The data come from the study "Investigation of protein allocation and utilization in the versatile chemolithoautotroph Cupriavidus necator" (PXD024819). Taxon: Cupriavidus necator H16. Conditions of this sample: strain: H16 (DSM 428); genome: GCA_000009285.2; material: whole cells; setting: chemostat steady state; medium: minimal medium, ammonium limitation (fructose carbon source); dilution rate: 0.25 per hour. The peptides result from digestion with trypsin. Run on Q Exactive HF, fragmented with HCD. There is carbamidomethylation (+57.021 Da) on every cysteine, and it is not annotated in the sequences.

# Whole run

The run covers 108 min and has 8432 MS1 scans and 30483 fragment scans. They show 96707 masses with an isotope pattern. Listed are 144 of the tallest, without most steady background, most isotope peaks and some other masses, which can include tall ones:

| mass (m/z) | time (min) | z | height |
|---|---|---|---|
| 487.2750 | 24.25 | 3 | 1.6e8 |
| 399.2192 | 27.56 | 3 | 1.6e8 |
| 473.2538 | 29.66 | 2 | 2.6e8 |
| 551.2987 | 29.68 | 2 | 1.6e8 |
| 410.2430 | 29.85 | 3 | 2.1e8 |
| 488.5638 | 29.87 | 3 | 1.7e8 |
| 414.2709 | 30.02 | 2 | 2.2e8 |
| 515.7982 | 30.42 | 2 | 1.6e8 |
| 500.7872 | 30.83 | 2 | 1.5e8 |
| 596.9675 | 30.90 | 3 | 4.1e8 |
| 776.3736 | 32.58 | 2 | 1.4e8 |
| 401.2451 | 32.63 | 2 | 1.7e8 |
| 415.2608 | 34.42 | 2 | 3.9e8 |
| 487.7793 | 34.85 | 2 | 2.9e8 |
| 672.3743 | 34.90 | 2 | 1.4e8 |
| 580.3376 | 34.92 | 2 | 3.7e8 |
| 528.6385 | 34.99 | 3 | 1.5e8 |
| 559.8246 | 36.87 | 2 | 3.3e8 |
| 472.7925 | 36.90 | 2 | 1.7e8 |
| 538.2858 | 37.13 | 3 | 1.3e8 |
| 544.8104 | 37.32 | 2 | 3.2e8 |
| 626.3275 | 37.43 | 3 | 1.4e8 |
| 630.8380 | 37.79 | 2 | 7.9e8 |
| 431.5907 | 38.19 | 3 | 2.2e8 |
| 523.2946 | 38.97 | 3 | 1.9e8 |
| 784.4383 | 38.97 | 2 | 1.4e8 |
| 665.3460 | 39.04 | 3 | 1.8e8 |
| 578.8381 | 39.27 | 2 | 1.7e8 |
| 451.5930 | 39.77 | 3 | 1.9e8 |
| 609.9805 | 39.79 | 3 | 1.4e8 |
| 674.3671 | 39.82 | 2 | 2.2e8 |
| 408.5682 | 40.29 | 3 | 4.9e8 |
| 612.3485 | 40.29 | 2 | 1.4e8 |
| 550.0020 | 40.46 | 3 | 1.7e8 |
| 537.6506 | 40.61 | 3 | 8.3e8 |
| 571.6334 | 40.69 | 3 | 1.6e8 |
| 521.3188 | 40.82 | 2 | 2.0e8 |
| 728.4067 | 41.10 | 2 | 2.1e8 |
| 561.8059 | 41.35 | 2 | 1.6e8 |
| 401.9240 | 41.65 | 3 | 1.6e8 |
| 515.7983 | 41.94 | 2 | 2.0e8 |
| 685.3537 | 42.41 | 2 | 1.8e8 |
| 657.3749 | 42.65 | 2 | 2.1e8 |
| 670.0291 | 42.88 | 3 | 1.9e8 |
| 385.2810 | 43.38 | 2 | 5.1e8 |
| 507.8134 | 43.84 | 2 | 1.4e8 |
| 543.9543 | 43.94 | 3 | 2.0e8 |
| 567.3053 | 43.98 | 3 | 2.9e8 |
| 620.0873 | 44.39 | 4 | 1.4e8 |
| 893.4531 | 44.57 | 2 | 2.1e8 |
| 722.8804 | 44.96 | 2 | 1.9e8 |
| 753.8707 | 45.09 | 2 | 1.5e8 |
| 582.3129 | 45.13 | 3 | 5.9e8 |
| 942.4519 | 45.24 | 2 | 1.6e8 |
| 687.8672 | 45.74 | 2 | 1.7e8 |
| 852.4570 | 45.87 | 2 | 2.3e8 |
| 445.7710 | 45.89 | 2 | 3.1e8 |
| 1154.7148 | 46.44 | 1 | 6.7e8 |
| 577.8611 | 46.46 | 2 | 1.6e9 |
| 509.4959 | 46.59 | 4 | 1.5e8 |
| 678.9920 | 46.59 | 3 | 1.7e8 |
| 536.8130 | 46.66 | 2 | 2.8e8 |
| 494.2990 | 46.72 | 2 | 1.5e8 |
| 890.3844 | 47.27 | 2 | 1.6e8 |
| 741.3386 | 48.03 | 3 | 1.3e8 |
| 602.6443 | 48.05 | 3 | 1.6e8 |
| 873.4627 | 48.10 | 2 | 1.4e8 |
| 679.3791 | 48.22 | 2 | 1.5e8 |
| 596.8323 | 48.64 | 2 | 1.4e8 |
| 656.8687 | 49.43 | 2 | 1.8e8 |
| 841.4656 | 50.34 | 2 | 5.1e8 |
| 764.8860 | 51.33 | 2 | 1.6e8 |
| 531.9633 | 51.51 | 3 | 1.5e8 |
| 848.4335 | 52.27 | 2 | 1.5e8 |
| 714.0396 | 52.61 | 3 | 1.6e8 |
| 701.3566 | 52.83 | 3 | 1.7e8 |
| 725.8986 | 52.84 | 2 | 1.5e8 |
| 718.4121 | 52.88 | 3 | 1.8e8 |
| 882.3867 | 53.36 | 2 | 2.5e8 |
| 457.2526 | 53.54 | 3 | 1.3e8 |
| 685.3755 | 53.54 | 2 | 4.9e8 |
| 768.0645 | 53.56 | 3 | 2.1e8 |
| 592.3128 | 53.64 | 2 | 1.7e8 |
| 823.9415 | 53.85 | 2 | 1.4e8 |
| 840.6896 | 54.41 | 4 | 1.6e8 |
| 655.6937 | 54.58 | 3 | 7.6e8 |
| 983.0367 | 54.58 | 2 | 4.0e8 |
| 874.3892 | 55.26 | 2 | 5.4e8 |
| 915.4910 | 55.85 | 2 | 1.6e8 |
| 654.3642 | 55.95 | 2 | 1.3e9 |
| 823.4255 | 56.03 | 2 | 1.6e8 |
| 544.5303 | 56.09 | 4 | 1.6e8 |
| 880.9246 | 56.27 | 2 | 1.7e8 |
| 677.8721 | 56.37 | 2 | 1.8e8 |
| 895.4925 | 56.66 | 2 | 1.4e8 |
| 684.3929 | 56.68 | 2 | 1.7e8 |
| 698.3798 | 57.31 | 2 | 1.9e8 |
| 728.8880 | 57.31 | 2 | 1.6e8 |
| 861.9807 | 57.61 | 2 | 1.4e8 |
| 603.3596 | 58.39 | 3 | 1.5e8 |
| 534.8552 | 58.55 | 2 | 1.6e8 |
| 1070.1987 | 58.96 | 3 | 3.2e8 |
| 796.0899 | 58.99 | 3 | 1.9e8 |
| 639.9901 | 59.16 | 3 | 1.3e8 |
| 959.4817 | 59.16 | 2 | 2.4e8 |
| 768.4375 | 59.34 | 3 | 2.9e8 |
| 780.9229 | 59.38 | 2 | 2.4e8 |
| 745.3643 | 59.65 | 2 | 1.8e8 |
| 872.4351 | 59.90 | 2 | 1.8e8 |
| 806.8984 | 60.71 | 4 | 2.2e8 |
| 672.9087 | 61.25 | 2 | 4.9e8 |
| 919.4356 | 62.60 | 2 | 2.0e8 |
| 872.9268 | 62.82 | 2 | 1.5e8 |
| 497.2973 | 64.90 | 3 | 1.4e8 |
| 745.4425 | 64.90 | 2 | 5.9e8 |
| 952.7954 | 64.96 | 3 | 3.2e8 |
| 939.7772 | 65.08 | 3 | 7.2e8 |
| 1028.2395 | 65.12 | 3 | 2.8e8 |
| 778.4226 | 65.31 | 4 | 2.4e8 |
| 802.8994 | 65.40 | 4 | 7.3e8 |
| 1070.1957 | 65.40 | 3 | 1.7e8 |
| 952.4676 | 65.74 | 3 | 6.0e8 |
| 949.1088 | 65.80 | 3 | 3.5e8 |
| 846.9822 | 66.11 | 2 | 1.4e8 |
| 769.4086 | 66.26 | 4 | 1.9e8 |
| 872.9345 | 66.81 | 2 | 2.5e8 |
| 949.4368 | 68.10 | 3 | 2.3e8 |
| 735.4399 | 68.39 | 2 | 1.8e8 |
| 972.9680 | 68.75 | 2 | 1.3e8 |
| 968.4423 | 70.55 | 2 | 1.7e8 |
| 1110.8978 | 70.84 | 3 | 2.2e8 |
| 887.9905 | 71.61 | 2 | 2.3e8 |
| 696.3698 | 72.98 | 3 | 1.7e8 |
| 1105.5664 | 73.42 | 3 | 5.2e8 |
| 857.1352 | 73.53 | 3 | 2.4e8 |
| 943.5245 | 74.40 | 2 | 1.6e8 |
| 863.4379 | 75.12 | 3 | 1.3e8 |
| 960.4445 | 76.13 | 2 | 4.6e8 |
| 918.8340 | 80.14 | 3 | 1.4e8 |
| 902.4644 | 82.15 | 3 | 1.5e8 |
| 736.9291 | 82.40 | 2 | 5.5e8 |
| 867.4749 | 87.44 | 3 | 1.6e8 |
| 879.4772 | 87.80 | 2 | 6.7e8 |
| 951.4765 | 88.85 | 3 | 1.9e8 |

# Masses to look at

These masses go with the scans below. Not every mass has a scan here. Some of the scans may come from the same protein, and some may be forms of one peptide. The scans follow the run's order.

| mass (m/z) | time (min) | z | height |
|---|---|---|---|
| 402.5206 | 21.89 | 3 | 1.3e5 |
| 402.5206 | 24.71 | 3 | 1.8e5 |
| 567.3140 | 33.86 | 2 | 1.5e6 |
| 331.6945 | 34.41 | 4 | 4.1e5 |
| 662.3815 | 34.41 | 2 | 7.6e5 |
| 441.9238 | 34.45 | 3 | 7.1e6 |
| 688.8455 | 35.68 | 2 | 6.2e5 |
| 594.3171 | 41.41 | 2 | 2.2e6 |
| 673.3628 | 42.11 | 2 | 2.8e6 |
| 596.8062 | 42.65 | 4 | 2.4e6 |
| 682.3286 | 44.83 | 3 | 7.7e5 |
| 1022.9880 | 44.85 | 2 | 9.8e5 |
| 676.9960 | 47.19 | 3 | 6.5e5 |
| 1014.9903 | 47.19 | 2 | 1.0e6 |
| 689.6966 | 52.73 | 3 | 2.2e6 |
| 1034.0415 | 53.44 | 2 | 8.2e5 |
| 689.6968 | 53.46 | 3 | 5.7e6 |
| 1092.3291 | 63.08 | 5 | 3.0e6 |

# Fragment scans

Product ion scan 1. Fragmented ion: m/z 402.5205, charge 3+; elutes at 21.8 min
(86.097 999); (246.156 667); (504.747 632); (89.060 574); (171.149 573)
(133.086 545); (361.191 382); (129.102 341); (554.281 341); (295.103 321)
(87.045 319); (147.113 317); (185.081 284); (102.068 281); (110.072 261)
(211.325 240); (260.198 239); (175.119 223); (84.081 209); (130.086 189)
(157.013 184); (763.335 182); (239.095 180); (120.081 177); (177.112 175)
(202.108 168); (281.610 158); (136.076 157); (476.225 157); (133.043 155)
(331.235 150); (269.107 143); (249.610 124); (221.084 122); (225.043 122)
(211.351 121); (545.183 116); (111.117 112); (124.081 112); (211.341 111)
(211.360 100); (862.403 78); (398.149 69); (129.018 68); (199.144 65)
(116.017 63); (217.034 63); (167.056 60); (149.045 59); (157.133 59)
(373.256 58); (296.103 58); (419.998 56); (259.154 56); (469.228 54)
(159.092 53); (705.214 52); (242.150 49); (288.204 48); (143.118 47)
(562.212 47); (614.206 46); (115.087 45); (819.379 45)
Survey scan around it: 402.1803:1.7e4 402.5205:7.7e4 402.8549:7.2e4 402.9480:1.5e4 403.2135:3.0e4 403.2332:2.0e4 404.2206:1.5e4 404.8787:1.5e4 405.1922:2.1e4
Candidates, best first:
1. MHEM[Oxidation]CVAALK 99%
Interpreted peaks:
(86.097 999) "imm. L/I"; (246.156 667) "unknown"; (504.747 632) "unknown"; (89.060 574) "unknown"; (171.149 573) "unknown"
(133.086 545) "unknown"; (361.191 382) "unknown"; (129.102 341) "y1-H2O+"; (554.281 341) "unknown"; (295.103 321) "unknown"
(87.045 319) "unknown"; (147.113 317) "y1+"; (185.081 284) "unknown"; (102.068 281) "unknown"; (110.072 261) "imm. H"
(211.325 240) "unknown"; (260.198 239) "y2+"; (175.119 223) "unknown"; (84.081 209) "imm. K-NH3"; (130.086 189) "y1-NH3+"
(157.013 184) "unknown"; (763.335 182) "unknown"; (239.095 180) "unknown"; (120.081 177) "unknown"; (177.112 175) "unknown"
(202.108 168) "unknown"; (281.610 158) "unknown"; (136.076 157) "unknown"; (476.225 157) "unknown"; (133.043 155) "imm. C(cam)"
(331.235 150) "y3+"; (269.107 143) "b2+"; (249.610 124) "unknown"; (221.084 122) "unknown"; (225.043 122) "unknown"
(211.351 121) "unknown"; (545.183 116) "b4+"; (111.117 112) "unknown"; (124.081 112) "unknown"; (211.341 111) "unknown"
(211.360 100) "unknown"; (862.403 78) "unknown"; (398.149 69) "b3+"; (129.018 68) "unknown"; (199.144 65) "unknown"
(116.017 63) "unknown"; (217.034 63) "unknown"; (167.056 60) "unknown"; (149.045 59) "unknown"; (157.133 59) "unknown"
(373.256 58) "unknown"; (296.103 58) "unknown"; (419.998 56) "unknown"; (259.154 56) "unknown"; (469.228 54) "y8++"
(159.092 53) "unknown"; (705.214 52) "b5+"; (242.150 49) "internal VAA"; (288.204 48) "unknown"; (143.118 47) "unknown"
(562.212 47) "unknown"; (614.206 46) "unknown"; (115.087 45) "unknown"; (819.379 45) "unknown"

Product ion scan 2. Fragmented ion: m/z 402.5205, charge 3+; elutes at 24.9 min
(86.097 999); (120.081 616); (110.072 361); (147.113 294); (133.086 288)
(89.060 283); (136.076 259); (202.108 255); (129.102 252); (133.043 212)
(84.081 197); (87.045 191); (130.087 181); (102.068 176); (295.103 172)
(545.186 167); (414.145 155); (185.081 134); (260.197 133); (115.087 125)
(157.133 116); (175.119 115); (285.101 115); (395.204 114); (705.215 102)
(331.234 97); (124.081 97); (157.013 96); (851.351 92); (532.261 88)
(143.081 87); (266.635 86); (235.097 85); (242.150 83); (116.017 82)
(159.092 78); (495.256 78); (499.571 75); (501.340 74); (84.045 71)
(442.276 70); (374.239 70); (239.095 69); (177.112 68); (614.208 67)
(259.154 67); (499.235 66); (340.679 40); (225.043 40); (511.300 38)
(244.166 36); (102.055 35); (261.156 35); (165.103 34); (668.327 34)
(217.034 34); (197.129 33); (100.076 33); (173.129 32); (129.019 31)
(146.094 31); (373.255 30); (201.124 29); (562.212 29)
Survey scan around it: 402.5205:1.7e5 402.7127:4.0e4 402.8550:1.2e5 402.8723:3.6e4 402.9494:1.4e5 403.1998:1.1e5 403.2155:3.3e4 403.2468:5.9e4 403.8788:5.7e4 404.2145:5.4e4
Same precursor as scan 1, but 3 min later. A modification may sit on another residue here, which would move the fragments between the two sites. Recurring here: scan 1's b4+, b5+, y1+, y2+ and y3+.
Candidates, best first:
1. M[Oxidation]HEMCVAALK 99%
Interpreted peaks:
(86.097 999) "imm. L/I"; (120.081 616) "unknown"; (110.072 361) "imm. H"; (147.113 294) "y1+"; (133.086 288) "unknown"
(89.060 283) "unknown"; (136.076 259) "unknown"; (202.108 255) "unknown"; (129.102 252) "y1-H2O+"; (133.043 212) "imm. C(cam)"
(84.081 197) "imm. K-NH3"; (87.045 191) "unknown"; (130.087 181) "y1-NH3+"; (102.068 176) "unknown"; (295.103 172) "unknown"
(545.186 167) "b4+"; (414.145 155) "b3+"; (185.081 134) "unknown"; (260.197 133) "y2+"; (115.087 125) "unknown"
(157.133 116) "unknown"; (175.119 115) "unknown"; (285.101 115) "b2+"; (395.204 114) "unknown"; (705.215 102) "b5+"
(331.234 97) "y3+"; (124.081 97) "unknown"; (157.013 96) "unknown"; (851.351 92) "unknown"; (532.261 88) "unknown"
(143.081 87) "unknown"; (266.635 86) "unknown"; (235.097 85) "unknown"; (242.150 83) "internal VAA"; (116.017 82) "unknown"
(159.092 78) "unknown"; (495.256 78) "unknown"; (499.571 75) "unknown"; (501.340 74) "y5+"; (84.045 71) "imm. E-H2O"
(442.276 70) "unknown"; (374.239 70) "unknown"; (239.095 69) "unknown"; (177.112 68) "unknown"; (614.208 67) "unknown"
(259.154 67) "unknown"; (499.235 66) "unknown"; (340.679 40) "unknown"; (225.043 40) "unknown"; (511.300 38) "unknown"
(244.166 36) "unknown"; (102.055 35) "imm. E"; (261.156 35) "unknown"; (165.103 34) "unknown"; (668.327 34) "unknown"
(217.034 34) "unknown"; (197.129 33) "unknown"; (100.076 33) "unknown"; (173.129 32) "unknown"; (129.019 31) "unknown"
(146.094 31) "unknown"; (373.255 30) "unknown"; (201.124 29) "unknown"; (562.212 29) "unknown"

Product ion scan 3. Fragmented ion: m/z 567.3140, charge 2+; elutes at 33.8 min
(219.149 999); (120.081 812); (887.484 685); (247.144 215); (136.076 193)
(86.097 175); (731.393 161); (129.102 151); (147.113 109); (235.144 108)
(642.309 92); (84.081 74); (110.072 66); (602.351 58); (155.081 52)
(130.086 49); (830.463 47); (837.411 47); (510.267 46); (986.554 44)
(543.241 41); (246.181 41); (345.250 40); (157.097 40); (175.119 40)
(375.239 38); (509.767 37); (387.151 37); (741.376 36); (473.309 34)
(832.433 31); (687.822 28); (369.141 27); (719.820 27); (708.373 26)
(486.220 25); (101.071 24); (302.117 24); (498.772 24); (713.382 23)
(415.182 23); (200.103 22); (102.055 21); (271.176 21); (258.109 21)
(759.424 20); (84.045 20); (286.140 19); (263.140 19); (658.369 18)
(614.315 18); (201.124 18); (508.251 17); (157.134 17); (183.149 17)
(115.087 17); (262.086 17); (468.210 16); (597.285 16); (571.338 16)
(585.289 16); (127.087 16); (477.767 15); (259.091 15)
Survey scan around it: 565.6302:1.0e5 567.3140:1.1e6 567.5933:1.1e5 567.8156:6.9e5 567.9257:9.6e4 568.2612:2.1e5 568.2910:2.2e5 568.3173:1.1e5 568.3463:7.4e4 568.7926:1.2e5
Candidates, best first:
1. FVGVEEQVVK 99%
Interpreted peaks:
(219.149 999) "a2+"; (120.081 812) "imm. F"; (887.484 685) "y8+"; (247.144 215) "b2+"; (136.076 193) "unknown"
(86.097 175) "unknown"; (731.393 161) "y6+"; (129.102 151) "y1-H2O+"; (147.113 109) "y1+"; (235.144 108) "unknown"
(642.309 92) "unknown"; (84.081 74) "imm. K-NH3"; (110.072 66) "unknown"; (602.351 58) "y5+"; (155.081 52) "unknown"
(130.086 49) "y1-NH3+"; (830.463 47) "y7+"; (837.411 47) "unknown"; (510.267 46) "unknown"; (986.554 44) "y9+"
(543.241 41) "unknown"; (246.181 41) "y2+"; (345.250 40) "y3+"; (157.097 40) "internal VG"; (175.119 40) "unknown"
(375.239 38) "unknown"; (509.767 37) "unknown"; (387.151 37) "internal EEQ"; (741.376 36) "unknown"; (473.309 34) "y4+"
(832.433 31) "unknown"; (687.822 28) "unknown"; (369.141 27) "internal EEQ-H2O"; (719.820 27) "unknown"; (708.373 26) "unknown"
(486.220 25) "internal VEEQ"; (101.071 24) "imm. Q"; (302.117 24) "unknown"; (498.772 24) "unknown"; (713.382 23) "y6-H2O+"
(415.182 23) "internal GVEE"; (200.103 22) "unknown"; (102.055 21) "imm. E"; (271.176 21) "unknown"; (258.109 21) "internal EQ"
(759.424 20) "unknown"; (84.045 20) "imm. E-H2O"; (286.140 19) "internal GVE"; (263.140 19) "unknown"; (658.369 18) "unknown"
(614.315 18) "unknown"; (201.124 18) "unknown"; (508.251 17) "unknown"; (157.134 17) "unknown"; (183.149 17) "unknown"
(115.087 17) "unknown"; (262.086 17) "unknown"; (468.210 16) "unknown"; (597.285 16) "unknown"; (571.338 16) "unknown"
(585.289 16) "unknown"; (127.087 16) "unknown"; (477.767 15) "unknown"; (259.091 15) "internal EE"
Likely interfering peptide: AAGVETVAFDR, 2+, precursor 568.29. Ions: y1+ 175.119, b3+ 200.103, y4+ 508.251, y6+ 708.373, y7+ 837.411

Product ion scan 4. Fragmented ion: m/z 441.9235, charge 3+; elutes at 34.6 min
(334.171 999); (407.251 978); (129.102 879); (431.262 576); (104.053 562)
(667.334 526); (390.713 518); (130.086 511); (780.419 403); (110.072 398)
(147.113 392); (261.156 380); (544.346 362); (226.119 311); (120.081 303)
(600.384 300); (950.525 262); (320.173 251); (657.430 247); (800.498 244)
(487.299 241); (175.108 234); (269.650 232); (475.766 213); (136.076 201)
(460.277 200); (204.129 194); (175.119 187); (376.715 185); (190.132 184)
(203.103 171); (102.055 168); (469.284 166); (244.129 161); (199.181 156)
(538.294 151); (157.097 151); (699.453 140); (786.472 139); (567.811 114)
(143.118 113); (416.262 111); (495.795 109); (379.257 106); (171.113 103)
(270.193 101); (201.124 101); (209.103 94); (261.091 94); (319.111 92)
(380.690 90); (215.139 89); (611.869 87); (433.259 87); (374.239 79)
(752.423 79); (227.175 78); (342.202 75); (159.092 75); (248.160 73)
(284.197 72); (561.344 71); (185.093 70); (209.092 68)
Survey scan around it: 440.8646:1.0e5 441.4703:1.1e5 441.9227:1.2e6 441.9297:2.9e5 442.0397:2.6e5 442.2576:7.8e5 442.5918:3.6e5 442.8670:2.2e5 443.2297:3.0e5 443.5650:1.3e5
Candidates, best first:
1. RLHMELIGLNK 99%
Interpreted peaks:
(334.171 999) "b5++"; (407.251 978) "b3+"; (129.102 879) "y1-H2O+"; (431.262 576) "y4+"; (104.053 562) "imm. M"
(667.334 526) "b5+"; (390.713 518) "b6++"; (130.086 511) "y1-NH3+"; (780.419 403) "b6+"; (110.072 398) "imm. H"
(147.113 392) "y1+"; (261.156 380) "y2+"; (544.346 362) "y5+"; (226.119 311) "unknown"; (120.081 303) "unknown"
(600.384 300) "unknown"; (950.525 262) "b8+"; (320.173 251) "unknown"; (657.430 247) "y6+"; (800.498 244) "unknown"
(487.299 241) "unknown"; (175.108 234) "unknown"; (269.650 232) "b4++"; (475.766 213) "b8++"; (136.076 201) "unknown"
(460.277 200) "unknown"; (204.129 194) "b3++"; (175.119 187) "unknown"; (376.715 185) "unknown"; (190.132 184) "unknown"
(203.103 171) "unknown"; (102.055 168) "imm. E"; (469.284 166) "unknown"; (244.129 161) "y2-NH3+"; (199.181 156) "internal LI-CO"
(538.294 151) "b4+"; (157.097 151) "unknown"; (699.453 140) "unknown"; (786.472 139) "y7+"; (567.811 114) "unknown"
(143.118 113) "internal IG-CO"; (416.262 111) "unknown"; (495.795 109) "unknown"; (379.257 106) "a3+"; (171.113 103) "internal IG"
(270.193 101) "b2+"; (201.124 101) "unknown"; (209.103 94) "unknown"; (261.091 94) "internal ME"; (319.111 92) "unknown"
(380.690 90) "unknown"; (215.139 89) "unknown"; (611.869 87) "unknown"; (433.259 87) "unknown"; (374.239 79) "y3+"
(752.423 79) "a6+"; (227.175 78) "internal LI"; (342.202 75) "unknown"; (159.092 75) "unknown"; (248.160 73) "unknown"
(284.197 72) "internal LIG"; (561.344 71) "unknown"; (185.093 70) "unknown"; (209.092 68) "unknown"

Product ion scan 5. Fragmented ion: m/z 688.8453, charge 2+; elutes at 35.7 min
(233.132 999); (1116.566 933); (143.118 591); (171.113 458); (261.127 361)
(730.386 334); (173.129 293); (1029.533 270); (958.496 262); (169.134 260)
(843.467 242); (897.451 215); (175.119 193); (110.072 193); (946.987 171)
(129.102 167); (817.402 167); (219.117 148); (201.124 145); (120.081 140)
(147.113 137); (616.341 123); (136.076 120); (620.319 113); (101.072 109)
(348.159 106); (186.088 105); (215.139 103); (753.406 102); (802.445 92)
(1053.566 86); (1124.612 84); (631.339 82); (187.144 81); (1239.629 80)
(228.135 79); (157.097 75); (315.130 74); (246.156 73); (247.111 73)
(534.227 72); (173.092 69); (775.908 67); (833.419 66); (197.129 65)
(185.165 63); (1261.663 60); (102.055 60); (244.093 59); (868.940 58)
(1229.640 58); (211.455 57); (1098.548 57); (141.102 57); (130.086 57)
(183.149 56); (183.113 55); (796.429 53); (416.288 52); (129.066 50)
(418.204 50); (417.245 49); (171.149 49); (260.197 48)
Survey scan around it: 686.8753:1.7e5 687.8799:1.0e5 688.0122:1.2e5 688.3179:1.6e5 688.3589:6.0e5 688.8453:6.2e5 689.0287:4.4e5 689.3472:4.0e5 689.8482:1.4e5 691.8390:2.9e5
Candidates, best first:
1. M[Oxidation]ISADLGQQLER 99%
Interpreted peaks:
(233.132 999) "a2+"; (1116.566 933) "y10+"; (143.118 591) "internal LG-CO"; (171.113 458) "internal LG"; (261.127 361) "b2+"
(730.386 334) "y6+"; (173.129 293) "internal IS-CO"; (1029.533 270) "y9+"; (958.496 262) "y8+"; (169.134 260) "unknown"
(843.467 242) "y7+"; (897.451 215) "unknown"; (175.119 193) "y1+"; (110.072 193) "unknown"; (946.987 171) "unknown"
(129.102 167) "unknown"; (817.402 167) "unknown"; (219.117 148) "unknown"; (201.124 145) "internal IS"; (120.081 140) "unknown"
(147.113 137) "unknown"; (616.341 123) "unknown"; (136.076 120) "unknown"; (620.319 113) "unknown"; (101.072 109) "imm. Q"
(348.159 106) "b3+"; (186.088 105) "internal GQ"; (215.139 103) "unknown"; (753.406 102) "unknown"; (802.445 92) "unknown"
(1053.566 86) "unknown"; (1124.612 84) "unknown"; (631.339 82) "unknown"; (187.144 81) "unknown"; (1239.629 80) "unknown"
(228.135 79) "unknown"; (157.097 75) "unknown"; (315.130 74) "unknown"; (246.156 73) "unknown"; (247.111 73) "unknown"
(534.227 72) "b5+"; (173.092 69) "unknown"; (775.908 67) "unknown"; (833.419 66) "unknown"; (197.129 65) "b2-CH4SO+"
(185.165 63) "unknown"; (1261.663 60) "unknown"; (102.055 60) "imm. E"; (244.093 59) "unknown"; (868.940 58) "unknown"
(1229.640 58) "y11+"; (211.455 57) "unknown"; (1098.548 57) "y10-H2O+"; (141.102 57) "unknown"; (130.086 57) "unknown"
(183.149 56) "unknown"; (183.113 55) "internal IS-H2O"; (796.429 53) "unknown"; (416.288 52) "unknown"; (129.066 50) "unknown"
(418.204 50) "unknown"; (417.245 49) "y3+"; (171.149 49) "unknown"; (260.197 48) "unknown"

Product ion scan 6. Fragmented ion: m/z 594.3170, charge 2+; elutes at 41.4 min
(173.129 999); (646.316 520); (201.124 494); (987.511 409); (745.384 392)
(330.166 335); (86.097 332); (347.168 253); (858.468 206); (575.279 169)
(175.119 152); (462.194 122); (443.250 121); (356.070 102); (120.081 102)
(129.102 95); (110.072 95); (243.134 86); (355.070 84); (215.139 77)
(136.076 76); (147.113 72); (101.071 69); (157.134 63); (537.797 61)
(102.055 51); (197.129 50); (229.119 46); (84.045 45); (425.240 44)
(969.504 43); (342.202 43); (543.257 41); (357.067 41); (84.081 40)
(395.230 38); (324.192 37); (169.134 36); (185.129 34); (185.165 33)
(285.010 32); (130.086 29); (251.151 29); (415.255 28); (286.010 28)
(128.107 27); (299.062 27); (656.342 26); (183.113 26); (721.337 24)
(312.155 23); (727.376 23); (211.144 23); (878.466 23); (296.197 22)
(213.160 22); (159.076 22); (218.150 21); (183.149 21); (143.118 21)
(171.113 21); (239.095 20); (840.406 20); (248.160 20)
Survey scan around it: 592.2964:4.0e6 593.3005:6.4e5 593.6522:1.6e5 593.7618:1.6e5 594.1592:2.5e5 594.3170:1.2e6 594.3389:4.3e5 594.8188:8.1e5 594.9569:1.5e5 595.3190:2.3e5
Candidates, best first:
1. TVELVALDGDR 99%
Interpreted peaks:
(173.129 999) "a2+"; (646.316 520) "y6+"; (201.124 494) "b2+"; (987.511 409) "y9+"; (745.384 392) "y7+"
(330.166 335) "b3+"; (86.097 332) "imm. L/I"; (347.168 253) "y3+"; (858.468 206) "y8+"; (575.279 169) "y5+"
(175.119 152) "y1+"; (462.194 122) "y4+"; (443.250 121) "b4+"; (356.070 102) "unknown"; (120.081 102) "unknown"
(129.102 95) "unknown"; (110.072 95) "unknown"; (243.134 86) "internal EL"; (355.070 84) "unknown"; (215.139 77) "internal EL-CO"
(136.076 76) "unknown"; (147.113 72) "unknown"; (101.071 69) "unknown"; (157.134 63) "internal AL-CO"; (537.797 61) "unknown"
(102.055 51) "imm. E"; (197.129 50) "unknown"; (229.119 46) "internal VE"; (84.045 45) "imm. E-H2O"; (425.240 44) "b4-H2O+"
(969.504 43) "y9-H2O+"; (342.202 43) "internal VEL"; (543.257 41) "unknown"; (357.067 41) "unknown"; (84.081 40) "unknown"
(395.230 38) "unknown"; (324.192 37) "internal VEL-H2O"; (169.134 36) "unknown"; (185.129 34) "internal AL"; (185.165 33) "internal LV-CO"
(285.010 32) "unknown"; (130.086 29) "unknown"; (251.151 29) "unknown"; (415.255 28) "a4+"; (286.010 28) "unknown"
(128.107 27) "unknown"; (299.062 27) "unknown"; (656.342 26) "unknown"; (183.113 26) "b2-H2O+"; (721.337 24) "unknown"
(312.155 23) "b3-H2O+"; (727.376 23) "y7-H2O+"; (211.144 23) "unknown"; (878.466 23) "unknown"; (296.197 22) "unknown"
(213.160 22) "internal LV"; (159.076 22) "unknown"; (218.150 21) "unknown"; (183.149 21) "unknown"; (143.118 21) "internal VA-CO"
(171.113 21) "internal VA"; (239.095 20) "unknown"; (840.406 20) "unknown"; (248.160 20) "unknown"

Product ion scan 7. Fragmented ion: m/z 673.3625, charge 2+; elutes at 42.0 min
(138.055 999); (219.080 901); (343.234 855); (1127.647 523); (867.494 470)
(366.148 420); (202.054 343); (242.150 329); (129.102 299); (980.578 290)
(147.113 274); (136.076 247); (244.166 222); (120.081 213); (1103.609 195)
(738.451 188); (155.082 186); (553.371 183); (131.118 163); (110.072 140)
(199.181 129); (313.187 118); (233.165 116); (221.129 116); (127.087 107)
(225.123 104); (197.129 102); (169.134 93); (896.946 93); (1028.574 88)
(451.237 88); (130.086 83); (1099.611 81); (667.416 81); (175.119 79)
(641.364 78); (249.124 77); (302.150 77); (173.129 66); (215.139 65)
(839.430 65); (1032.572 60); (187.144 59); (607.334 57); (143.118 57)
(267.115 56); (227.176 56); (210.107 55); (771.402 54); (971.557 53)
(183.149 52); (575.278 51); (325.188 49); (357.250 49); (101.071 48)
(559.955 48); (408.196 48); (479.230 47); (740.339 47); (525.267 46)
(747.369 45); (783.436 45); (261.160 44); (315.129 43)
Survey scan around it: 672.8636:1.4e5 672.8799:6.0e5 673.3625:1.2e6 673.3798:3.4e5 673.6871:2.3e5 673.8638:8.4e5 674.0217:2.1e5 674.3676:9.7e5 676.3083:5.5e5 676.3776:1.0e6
Candidates, best first:
1. AM[Oxidation]FIEANPIPVK 99%
Interpreted peaks:
(138.055 999) "unknown"; (219.080 901) "b2+"; (343.234 855) "y3+"; (1127.647 523) "y10+"; (867.494 470) "y8+"
(366.148 420) "b3+"; (202.054 343) "unknown"; (242.150 329) "unknown"; (129.102 299) "y1-H2O+"; (980.578 290) "y9+"
(147.113 274) "y1+"; (136.076 247) "unknown"; (244.166 222) "unknown"; (120.081 213) "imm. F"; (1103.609 195) "unknown"
(738.451 188) "y7+"; (155.082 186) "b2-CH4SO+"; (553.371 183) "y5+"; (131.118 163) "unknown"; (110.072 140) "unknown"
(199.181 129) "unknown"; (313.187 118) "unknown"; (233.165 116) "internal FI-CO"; (221.129 116) "unknown"; (127.087 107) "unknown"
(225.123 104) "unknown"; (197.129 102) "internal PV"; (169.134 93) "internal PV-CO"; (896.946 93) "unknown"; (1028.574 88) "unknown"
(451.237 88) "a4+"; (130.086 83) "y1-NH3+"; (1099.611 81) "unknown"; (667.416 81) "y6+"; (175.119 79) "unknown"
(641.364 78) "p-CH4SO++"; (249.124 77) "unknown"; (302.150 77) "b3-CH4SO+"; (173.129 66) "unknown"; (215.139 65) "unknown"
(839.430 65) "unknown"; (1032.572 60) "unknown"; (187.144 59) "unknown"; (607.334 57) "unknown"; (143.118 57) "unknown"
(267.115 56) "unknown"; (227.176 56) "unknown"; (210.107 55) "unknown"; (771.402 54) "unknown"; (971.557 53) "unknown"
(183.149 52) "unknown"; (575.278 51) "unknown"; (325.188 49) "internal NPI"; (357.250 49) "unknown"; (101.071 48) "unknown"
(559.955 48) "unknown"; (408.196 48) "internal M[Oxidation]FI"; (479.230 47) "b4+"; (740.339 47) "unknown"; (525.267 46) "unknown"
(747.369 45) "unknown"; (783.436 45) "unknown"; (261.160 44) "internal FI"; (315.129 43) "internal EAN"

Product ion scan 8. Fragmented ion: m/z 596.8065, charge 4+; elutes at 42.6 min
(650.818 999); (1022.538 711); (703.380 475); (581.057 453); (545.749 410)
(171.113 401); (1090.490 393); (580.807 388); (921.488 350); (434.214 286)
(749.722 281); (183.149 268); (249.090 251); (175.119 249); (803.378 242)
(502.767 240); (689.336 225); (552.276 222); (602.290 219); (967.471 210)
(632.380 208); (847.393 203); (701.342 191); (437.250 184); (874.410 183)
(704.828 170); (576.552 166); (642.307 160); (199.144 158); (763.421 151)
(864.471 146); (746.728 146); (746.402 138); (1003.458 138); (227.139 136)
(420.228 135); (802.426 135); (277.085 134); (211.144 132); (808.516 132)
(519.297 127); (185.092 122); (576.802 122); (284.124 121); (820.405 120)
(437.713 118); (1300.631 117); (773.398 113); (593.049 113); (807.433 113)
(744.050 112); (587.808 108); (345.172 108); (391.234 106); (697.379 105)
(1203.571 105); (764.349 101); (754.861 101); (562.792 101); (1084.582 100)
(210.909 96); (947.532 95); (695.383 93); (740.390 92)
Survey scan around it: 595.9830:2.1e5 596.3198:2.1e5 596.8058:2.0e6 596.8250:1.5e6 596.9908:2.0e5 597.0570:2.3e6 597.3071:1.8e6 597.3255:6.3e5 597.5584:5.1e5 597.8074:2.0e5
Candidates, best first:
1. M[Oxidation]EGGIRLPLTPLSEANHDYVR 99%
Interpreted peaks:
(650.818 999) "y11++"; (1022.538 711) "unknown"; (703.380 475) "y19+++"; (581.057 453) "p-CH4SO++++ isotope"; (545.749 410) "y9++"
(171.113 401) "internal GI"; (1090.490 393) "y9+"; (580.807 388) "p-CH4SO++++"; (921.488 350) "unknown"; (434.214 286) "y11+++"
(749.722 281) "unknown"; (183.149 268) "internal LP-CO"; (249.090 251) "a2+"; (175.119 249) "y1+"; (803.378 242) "y6+"
(502.767 240) "unknown"; (689.336 225) "y5+"; (552.276 222) "y4+"; (602.290 219) "y10++"; (967.471 210) "unknown"
(632.380 208) "unknown"; (847.393 203) "unknown"; (701.342 191) "y12++"; (437.250 184) "y3+"; (874.410 183) "y7+"
(704.828 170) "unknown"; (576.552 166) "unknown"; (642.307 160) "b6-H2O+"; (199.144 158) "unknown"; (763.421 151) "unknown"
(864.471 146) "unknown"; (746.728 146) "unknown"; (746.402 138) "unknown"; (1003.458 138) "y8+"; (227.139 136) "unknown"
(420.228 135) "y3-NH3+"; (802.426 135) "unknown"; (277.085 134) "b2+"; (211.144 132) "internal LP"; (808.516 132) "unknown"
(519.297 127) "unknown"; (185.092 122) "unknown"; (576.802 122) "unknown"; (284.124 121) "unknown"; (820.405 120) "unknown"
(437.713 118) "y7++"; (1300.631 117) "y11+"; (773.398 113) "b7+"; (593.049 113) "unknown"; (807.433 113) "unknown"
(744.050 112) "unknown"; (587.808 108) "unknown"; (345.172 108) "y5++"; (391.234 106) "unknown"; (697.379 105) "unknown"
(1203.571 105) "y10+"; (764.349 101) "unknown"; (754.861 101) "unknown"; (562.792 101) "unknown"; (1084.582 100) "b10+"
(210.909 96) "unknown"; (947.532 95) "unknown"; (695.383 93) "unknown"; (740.390 92) "unknown"

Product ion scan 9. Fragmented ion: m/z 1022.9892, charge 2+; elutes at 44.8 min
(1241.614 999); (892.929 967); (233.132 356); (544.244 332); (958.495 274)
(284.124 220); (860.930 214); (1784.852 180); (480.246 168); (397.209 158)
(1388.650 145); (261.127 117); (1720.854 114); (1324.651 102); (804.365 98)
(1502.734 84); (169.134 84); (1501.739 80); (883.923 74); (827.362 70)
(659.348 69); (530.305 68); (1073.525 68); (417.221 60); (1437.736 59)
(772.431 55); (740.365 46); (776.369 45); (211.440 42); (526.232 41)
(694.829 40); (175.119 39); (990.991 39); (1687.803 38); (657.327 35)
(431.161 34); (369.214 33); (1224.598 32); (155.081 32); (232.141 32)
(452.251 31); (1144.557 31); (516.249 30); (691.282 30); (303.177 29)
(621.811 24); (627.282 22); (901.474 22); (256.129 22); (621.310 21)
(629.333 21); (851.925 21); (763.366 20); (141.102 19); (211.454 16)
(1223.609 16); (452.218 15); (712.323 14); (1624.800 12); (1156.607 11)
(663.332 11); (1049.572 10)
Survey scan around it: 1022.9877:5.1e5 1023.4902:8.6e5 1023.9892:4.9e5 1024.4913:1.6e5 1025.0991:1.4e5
Candidates, best first:
1. M[Oxidation]IPGELM[Oxidation]PADGEIELNAGR 99%
Interpreted peaks:
(1241.614 999) "y12+"; (892.929 967) "y17++"; (233.132 356) "a2+"; (544.244 332) "b5+"; (958.495 274) "y9+"
(284.124 220) "internal PGE"; (860.930 214) "y17-CH4SO++"; (1784.852 180) "y17+"; (480.246 168) "b5-CH4SO+"; (397.209 158) "internal IPGE"
(1388.650 145) "y13+"; (261.127 117) "b2+"; (1720.854 114) "y17-CH4SO+"; (1324.651 102) "y13-CH4SO+"; (804.365 98) "b7+"
(1502.734 84) "y14+ isotope"; (169.134 84) "unknown"; (1501.739 80) "y14+"; (883.923 74) "y17-H2O++"; (827.362 70) "unknown"
(659.348 69) "y6+"; (530.305 68) "y5+"; (1073.525 68) "y10+"; (417.221 60) "y4+"; (1437.736 59) "y14-CH4SO+"
(772.431 55) "y7+"; (740.365 46) "b7-CH4SO+"; (776.369 45) "a7+"; (211.440 42) "unknown"; (526.232 41) "b5-H2O+"
(694.829 40) "y13++"; (175.119 39) "y1+"; (990.991 39) "p-CH4SO++"; (1687.803 38) "y16+"; (657.327 35) "b6+"
(431.161 34) "internal M[Oxidation]PAD"; (369.214 33) "unknown"; (1224.598 32) "y12-NH3+"; (155.081 32) "internal PG"; (232.141 32) "y2+"
(452.251 31) "unknown"; (1144.557 31) "y11+"; (516.249 30) "a5+"; (691.282 30) "unknown"; (303.177 29) "y3+"
(621.811 24) "y12++ isotope"; (627.282 22) "unknown"; (901.474 22) "y8+"; (256.129 22) "unknown"; (621.310 21) "y12++"
(629.333 21) "a6+"; (851.925 21) "unknown"; (763.366 20) "unknown"; (141.102 19) "unknown"; (211.454 16) "unknown"
(1223.609 16) "y12-H2O+"; (452.218 15) "unknown"; (712.323 14) "unknown"; (1624.800 12) "unknown"; (1156.607 11) "unknown"
(663.332 11) "unknown"; (1049.572 10) "unknown"

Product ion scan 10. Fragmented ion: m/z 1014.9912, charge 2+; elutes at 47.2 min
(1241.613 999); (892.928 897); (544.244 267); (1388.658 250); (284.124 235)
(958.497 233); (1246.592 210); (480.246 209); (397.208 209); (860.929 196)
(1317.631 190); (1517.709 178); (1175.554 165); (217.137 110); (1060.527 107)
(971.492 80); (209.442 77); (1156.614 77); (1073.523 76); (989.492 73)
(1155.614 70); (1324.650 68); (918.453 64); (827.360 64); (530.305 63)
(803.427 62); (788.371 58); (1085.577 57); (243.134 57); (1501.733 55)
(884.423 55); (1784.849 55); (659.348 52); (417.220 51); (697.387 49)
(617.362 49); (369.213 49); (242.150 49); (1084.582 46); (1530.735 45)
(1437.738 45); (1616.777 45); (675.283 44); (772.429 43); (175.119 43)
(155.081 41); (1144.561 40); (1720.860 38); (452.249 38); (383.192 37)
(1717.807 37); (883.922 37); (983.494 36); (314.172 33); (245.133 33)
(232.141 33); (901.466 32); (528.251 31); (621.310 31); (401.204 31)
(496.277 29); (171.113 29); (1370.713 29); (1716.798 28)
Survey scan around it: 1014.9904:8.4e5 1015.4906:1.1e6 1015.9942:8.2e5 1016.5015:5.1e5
Compared with scan 9, this peptide measures about 16.00 Da lighter. The peaks in common include that scan's y10+, y11+, y12+, y12++, y13+, y14+, y17+ and y17++. Moved by the same mass: scan 9's b2+ to 245.133, b5+ to 528.251, b7+ to 788.371.
Candidates, best first:
1. MIPGELM[Oxidation]PADGEIELNAGR 99%
Interpreted peaks:
(1241.613 999) "y12+"; (892.928 897) "y17++"; (544.244 267) "internal PGELM[Oxidation]"; (1388.658 250) "y13+"; (284.124 235) "internal PGE"
(958.497 233) "y9+"; (1246.592 210) "unknown"; (480.246 209) "unknown"; (397.208 209) "internal IPGE"; (860.929 196) "y17-CH4SO++"
(1317.631 190) "unknown"; (1517.709 178) "unknown"; (1175.554 165) "unknown"; (217.137 110) "a2+"; (1060.527 107) "unknown"
(971.492 80) "unknown"; (209.442 77) "unknown"; (1156.614 77) "unknown"; (1073.523 76) "y10+"; (989.492 73) "unknown"
(1155.614 70) "unknown"; (1324.650 68) "y13-CH4SO+"; (918.453 64) "unknown"; (827.360 64) "unknown"; (530.305 63) "y5+"
(803.427 62) "unknown"; (788.371 58) "b7+"; (1085.577 57) "unknown"; (243.134 57) "internal EL"; (1501.733 55) "y14+"
(884.423 55) "y17-NH3++"; (1784.849 55) "y17+"; (659.348 52) "y6+"; (417.220 51) "y4+"; (697.387 49) "unknown"
(617.362 49) "unknown"; (369.213 49) "unknown"; (242.150 49) "unknown"; (1084.582 46) "unknown"; (1530.735 45) "unknown"
(1437.738 45) "y14-CH4SO+"; (1616.777 45) "unknown"; (675.283 44) "unknown"; (772.429 43) "y7+"; (175.119 43) "y1+"
(155.081 41) "internal PG"; (1144.561 40) "y11+"; (1720.860 38) "y17-CH4SO+"; (452.249 38) "unknown"; (383.192 37) "unknown"
(1717.807 37) "unknown"; (883.922 37) "y17-H2O++"; (983.494 36) "unknown"; (314.172 33) "unknown"; (245.133 33) "b2+"
(232.141 33) "y2+"; (901.466 32) "y8+"; (528.251 31) "b5+"; (621.310 31) "y12++"; (401.204 31) "unknown"
(496.277 29) "unknown"; (171.113 29) "unknown"; (1370.713 29) "unknown"; (1716.798 28) "unknown"

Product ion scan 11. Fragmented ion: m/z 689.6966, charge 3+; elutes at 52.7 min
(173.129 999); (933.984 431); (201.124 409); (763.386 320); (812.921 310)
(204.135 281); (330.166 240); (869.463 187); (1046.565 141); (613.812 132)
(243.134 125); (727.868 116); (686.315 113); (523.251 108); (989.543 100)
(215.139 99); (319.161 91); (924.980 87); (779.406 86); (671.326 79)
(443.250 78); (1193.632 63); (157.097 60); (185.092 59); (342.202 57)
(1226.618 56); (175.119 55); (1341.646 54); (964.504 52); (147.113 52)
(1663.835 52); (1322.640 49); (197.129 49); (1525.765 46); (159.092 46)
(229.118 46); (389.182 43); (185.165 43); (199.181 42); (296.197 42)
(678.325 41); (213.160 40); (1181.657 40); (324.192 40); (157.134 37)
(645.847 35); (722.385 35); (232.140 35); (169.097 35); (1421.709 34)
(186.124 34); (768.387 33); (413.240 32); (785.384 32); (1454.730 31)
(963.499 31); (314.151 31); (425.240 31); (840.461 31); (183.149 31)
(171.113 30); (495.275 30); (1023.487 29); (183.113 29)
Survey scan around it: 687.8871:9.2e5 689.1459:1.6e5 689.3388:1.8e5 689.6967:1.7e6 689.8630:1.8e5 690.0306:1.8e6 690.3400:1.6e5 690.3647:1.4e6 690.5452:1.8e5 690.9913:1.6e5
Relative to scan 6, the neutral mass is about 879.45 Da heavier. Shared peaks include that scan's b2+, b3+ and b4+. Moved by the same mass: that scan's y3+ to 1226.618 (y11+ here), y4+ to 1341.646 (y12+ here), y5+ to 1454.730 (y13+ here), y6+ to 1525.765 (y14+ here).
Candidates, best first:
1. TVELVALDGDRIVYGFN[Deamidated]GK 99%
Interpreted peaks:
(173.129 999) "a2+"; (933.984 431) "y17++"; (201.124 409) "b2+"; (763.386 320) "y14++"; (812.921 310) "y15++"
(204.135 281) "y2+"; (330.166 240) "b3+"; (869.463 187) "y16++"; (1046.565 141) "unknown"; (613.812 132) "y11++"
(243.134 125) "internal EL"; (727.868 116) "y13++"; (686.315 113) "y6+"; (523.251 108) "y5+"; (989.543 100) "unknown"
(215.139 99) "internal EL-CO"; (319.161 91) "y3+"; (924.980 87) "y17-H2O++"; (779.406 86) "unknown"; (671.326 79) "y12++"
(443.250 78) "b4+"; (1193.632 63) "unknown"; (157.097 60) "unknown"; (185.092 59) "unknown"; (342.202 57) "internal VEL"
(1226.618 56) "y11+"; (175.119 55) "unknown"; (1341.646 54) "y12+"; (964.504 52) "unknown"; (147.113 52) "y1+"
(1663.835 52) "unknown"; (1322.640 49) "unknown"; (197.129 49) "unknown"; (1525.765 46) "y14+"; (159.092 46) "unknown"
(229.118 46) "internal VE"; (389.182 43) "unknown"; (185.165 43) "internal LV-CO"; (199.181 42) "unknown"; (296.197 42) "unknown"
(678.325 41) "unknown"; (213.160 40) "internal LV"; (1181.657 40) "unknown"; (324.192 40) "internal VEL-H2O"; (157.134 37) "unknown"
(645.847 35) "unknown"; (722.385 35) "unknown"; (232.140 35) "unknown"; (169.097 35) "unknown"; (1421.709 34) "unknown"
(186.124 34) "y2-H2O+"; (768.387 33) "unknown"; (413.240 32) "internal ELVA"; (785.384 32) "y7+"; (1454.730 31) "y13+"
(963.499 31) "unknown"; (314.151 31) "unknown"; (425.240 31) "b4-H2O+"; (840.461 31) "unknown"; (183.149 31) "unknown"
(171.113 30) "internal VA"; (495.275 30) "unknown"; (1023.487 29) "unknown"; (183.113 29) "b2-H2O+"

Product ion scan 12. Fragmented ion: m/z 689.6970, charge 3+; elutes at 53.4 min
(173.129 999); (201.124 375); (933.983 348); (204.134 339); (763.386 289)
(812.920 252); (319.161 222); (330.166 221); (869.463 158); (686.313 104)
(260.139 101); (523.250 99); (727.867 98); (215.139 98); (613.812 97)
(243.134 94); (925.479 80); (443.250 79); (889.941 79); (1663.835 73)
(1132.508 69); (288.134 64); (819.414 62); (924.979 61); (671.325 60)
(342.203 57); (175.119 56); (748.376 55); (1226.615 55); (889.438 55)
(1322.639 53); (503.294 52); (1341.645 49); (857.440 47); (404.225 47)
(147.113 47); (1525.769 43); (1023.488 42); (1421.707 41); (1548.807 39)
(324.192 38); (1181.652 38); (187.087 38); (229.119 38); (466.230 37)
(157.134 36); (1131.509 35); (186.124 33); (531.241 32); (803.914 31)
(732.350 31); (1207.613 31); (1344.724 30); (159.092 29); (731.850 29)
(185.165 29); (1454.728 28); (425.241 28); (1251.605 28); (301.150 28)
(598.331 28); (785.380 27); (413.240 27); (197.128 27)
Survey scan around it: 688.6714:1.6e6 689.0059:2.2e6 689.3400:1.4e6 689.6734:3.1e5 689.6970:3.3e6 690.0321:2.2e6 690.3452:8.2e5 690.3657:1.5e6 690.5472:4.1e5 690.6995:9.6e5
The same precursor as scan 11. Recurring here: scan 11's y12++, y13+, y13++, y14+, y14++, y15++, y16++ and y17++.
Candidates, best first:
1. TVELVALDGDRIVYGFN[Deamidated]GK 99%
Interpreted peaks:
(173.129 999) "a2+"; (201.124 375) "b2+"; (933.983 348) "y17++"; (204.134 339) "y2+"; (763.386 289) "y14++"
(812.920 252) "y15++"; (319.161 222) "y3+"; (330.166 221) "b3+"; (869.463 158) "y16++"; (686.313 104) "y6+"
(260.139 101) "unknown"; (523.250 99) "y5+"; (727.867 98) "y13++"; (215.139 98) "internal EL-CO"; (613.812 97) "y11++"
(243.134 94) "internal EL"; (925.479 80) "y17-H2O++ isotope"; (443.250 79) "b4+"; (889.941 79) "unknown"; (1663.835 73) "unknown"
(1132.508 69) "unknown"; (288.134 64) "unknown"; (819.414 62) "unknown"; (924.979 61) "y17-H2O++"; (671.325 60) "y12++"
(342.203 57) "internal VEL"; (175.119 56) "unknown"; (748.376 55) "unknown"; (1226.615 55) "y11+"; (889.438 55) "unknown"
(1322.639 53) "unknown"; (503.294 52) "unknown"; (1341.645 49) "y12+"; (857.440 47) "unknown"; (404.225 47) "unknown"
(147.113 47) "y1+"; (1525.769 43) "y14+"; (1023.488 42) "unknown"; (1421.707 41) "unknown"; (1548.807 39) "unknown"
(324.192 38) "internal VEL-H2O"; (1181.652 38) "unknown"; (187.087 38) "unknown"; (229.119 38) "internal VE"; (466.230 37) "y4+"
(157.134 36) "unknown"; (1131.509 35) "unknown"; (186.124 33) "y2-H2O+"; (531.241 32) "unknown"; (803.914 31) "y15-H2O++"
(732.350 31) "unknown"; (1207.613 31) "unknown"; (1344.724 30) "unknown"; (159.092 29) "unknown"; (731.850 29) "unknown"
(185.165 29) "unknown"; (1454.728 28) "y13+"; (425.241 28) "b4-H2O+"; (1251.605 28) "unknown"; (301.150 28) "y3-H2O+"
(598.331 28) "unknown"; (785.380 27) "y7+"; (413.240 27) "internal ELVA"; (197.128 27) "unknown"

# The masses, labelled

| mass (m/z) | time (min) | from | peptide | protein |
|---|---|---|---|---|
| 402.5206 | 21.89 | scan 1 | MHEM[Oxidation]CVAALK | dapA |
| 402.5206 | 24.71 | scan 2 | M[Oxidation]HEMCVAALK | dapA |
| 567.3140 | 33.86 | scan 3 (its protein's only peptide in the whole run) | FVGVEEQVVK | Uncharacterized protein (Q0K4Q2) (rests on one peptide) |
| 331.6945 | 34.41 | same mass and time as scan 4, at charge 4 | RLHMELIGLNK | dapA |
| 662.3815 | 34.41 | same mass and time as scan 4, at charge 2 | RLHMELIGLNK | dapA |
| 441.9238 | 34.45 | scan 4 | RLHMELIGLNK | dapA |
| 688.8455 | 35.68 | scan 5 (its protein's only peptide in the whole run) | M[Oxidation]ISADLGQQLER | PHG171 (rests on one peptide) |
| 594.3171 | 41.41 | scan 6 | TVELVALDGDR | ureB |
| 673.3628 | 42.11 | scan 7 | AM[Oxidation]FIEANPIPVK | dapA |
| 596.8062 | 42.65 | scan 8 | M[Oxidation]EGGIRLPLTPLSEANHDYVR | dapA |
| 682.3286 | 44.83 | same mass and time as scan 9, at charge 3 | M[Oxidation]IPGELM[Oxidation]PADGEIELNAGR | ureB |
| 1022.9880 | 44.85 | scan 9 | M[Oxidation]IPGELM[Oxidation]PADGEIELNAGR | ureB |
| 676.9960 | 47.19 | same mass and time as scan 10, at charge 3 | MIPGELM[Oxidation]PADGEIELNAGR | ureB |
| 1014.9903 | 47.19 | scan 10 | MIPGELM[Oxidation]PADGEIELNAGR | ureB |
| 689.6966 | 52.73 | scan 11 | TVELVALDGDRIVYGFN[Deamidated]GK | ureB |
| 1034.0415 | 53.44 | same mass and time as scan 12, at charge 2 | TVELVALDGDRIVYGFN[Deamidated]GK | ureB |
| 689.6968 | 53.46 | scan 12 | TVELVALDGDRIVYGFN[Deamidated]GK | ureB |
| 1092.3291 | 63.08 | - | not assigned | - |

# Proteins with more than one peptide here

- Scans 1, 2, 4, 7 and 8: 4 peptides of 4-hydroxy-tetrahydrodipicolinate synthase (dapA, Q0KCC6). These scans cover residues 216-225, 233-255 and 264-284 of its 294 residues.
- Scans 6, 9, 10, 11 and 12: 3 peptides of Urease subunit beta (ureB, Q0KCP7). These scans cover residues 1-19 and 78-96 of its 101 residues.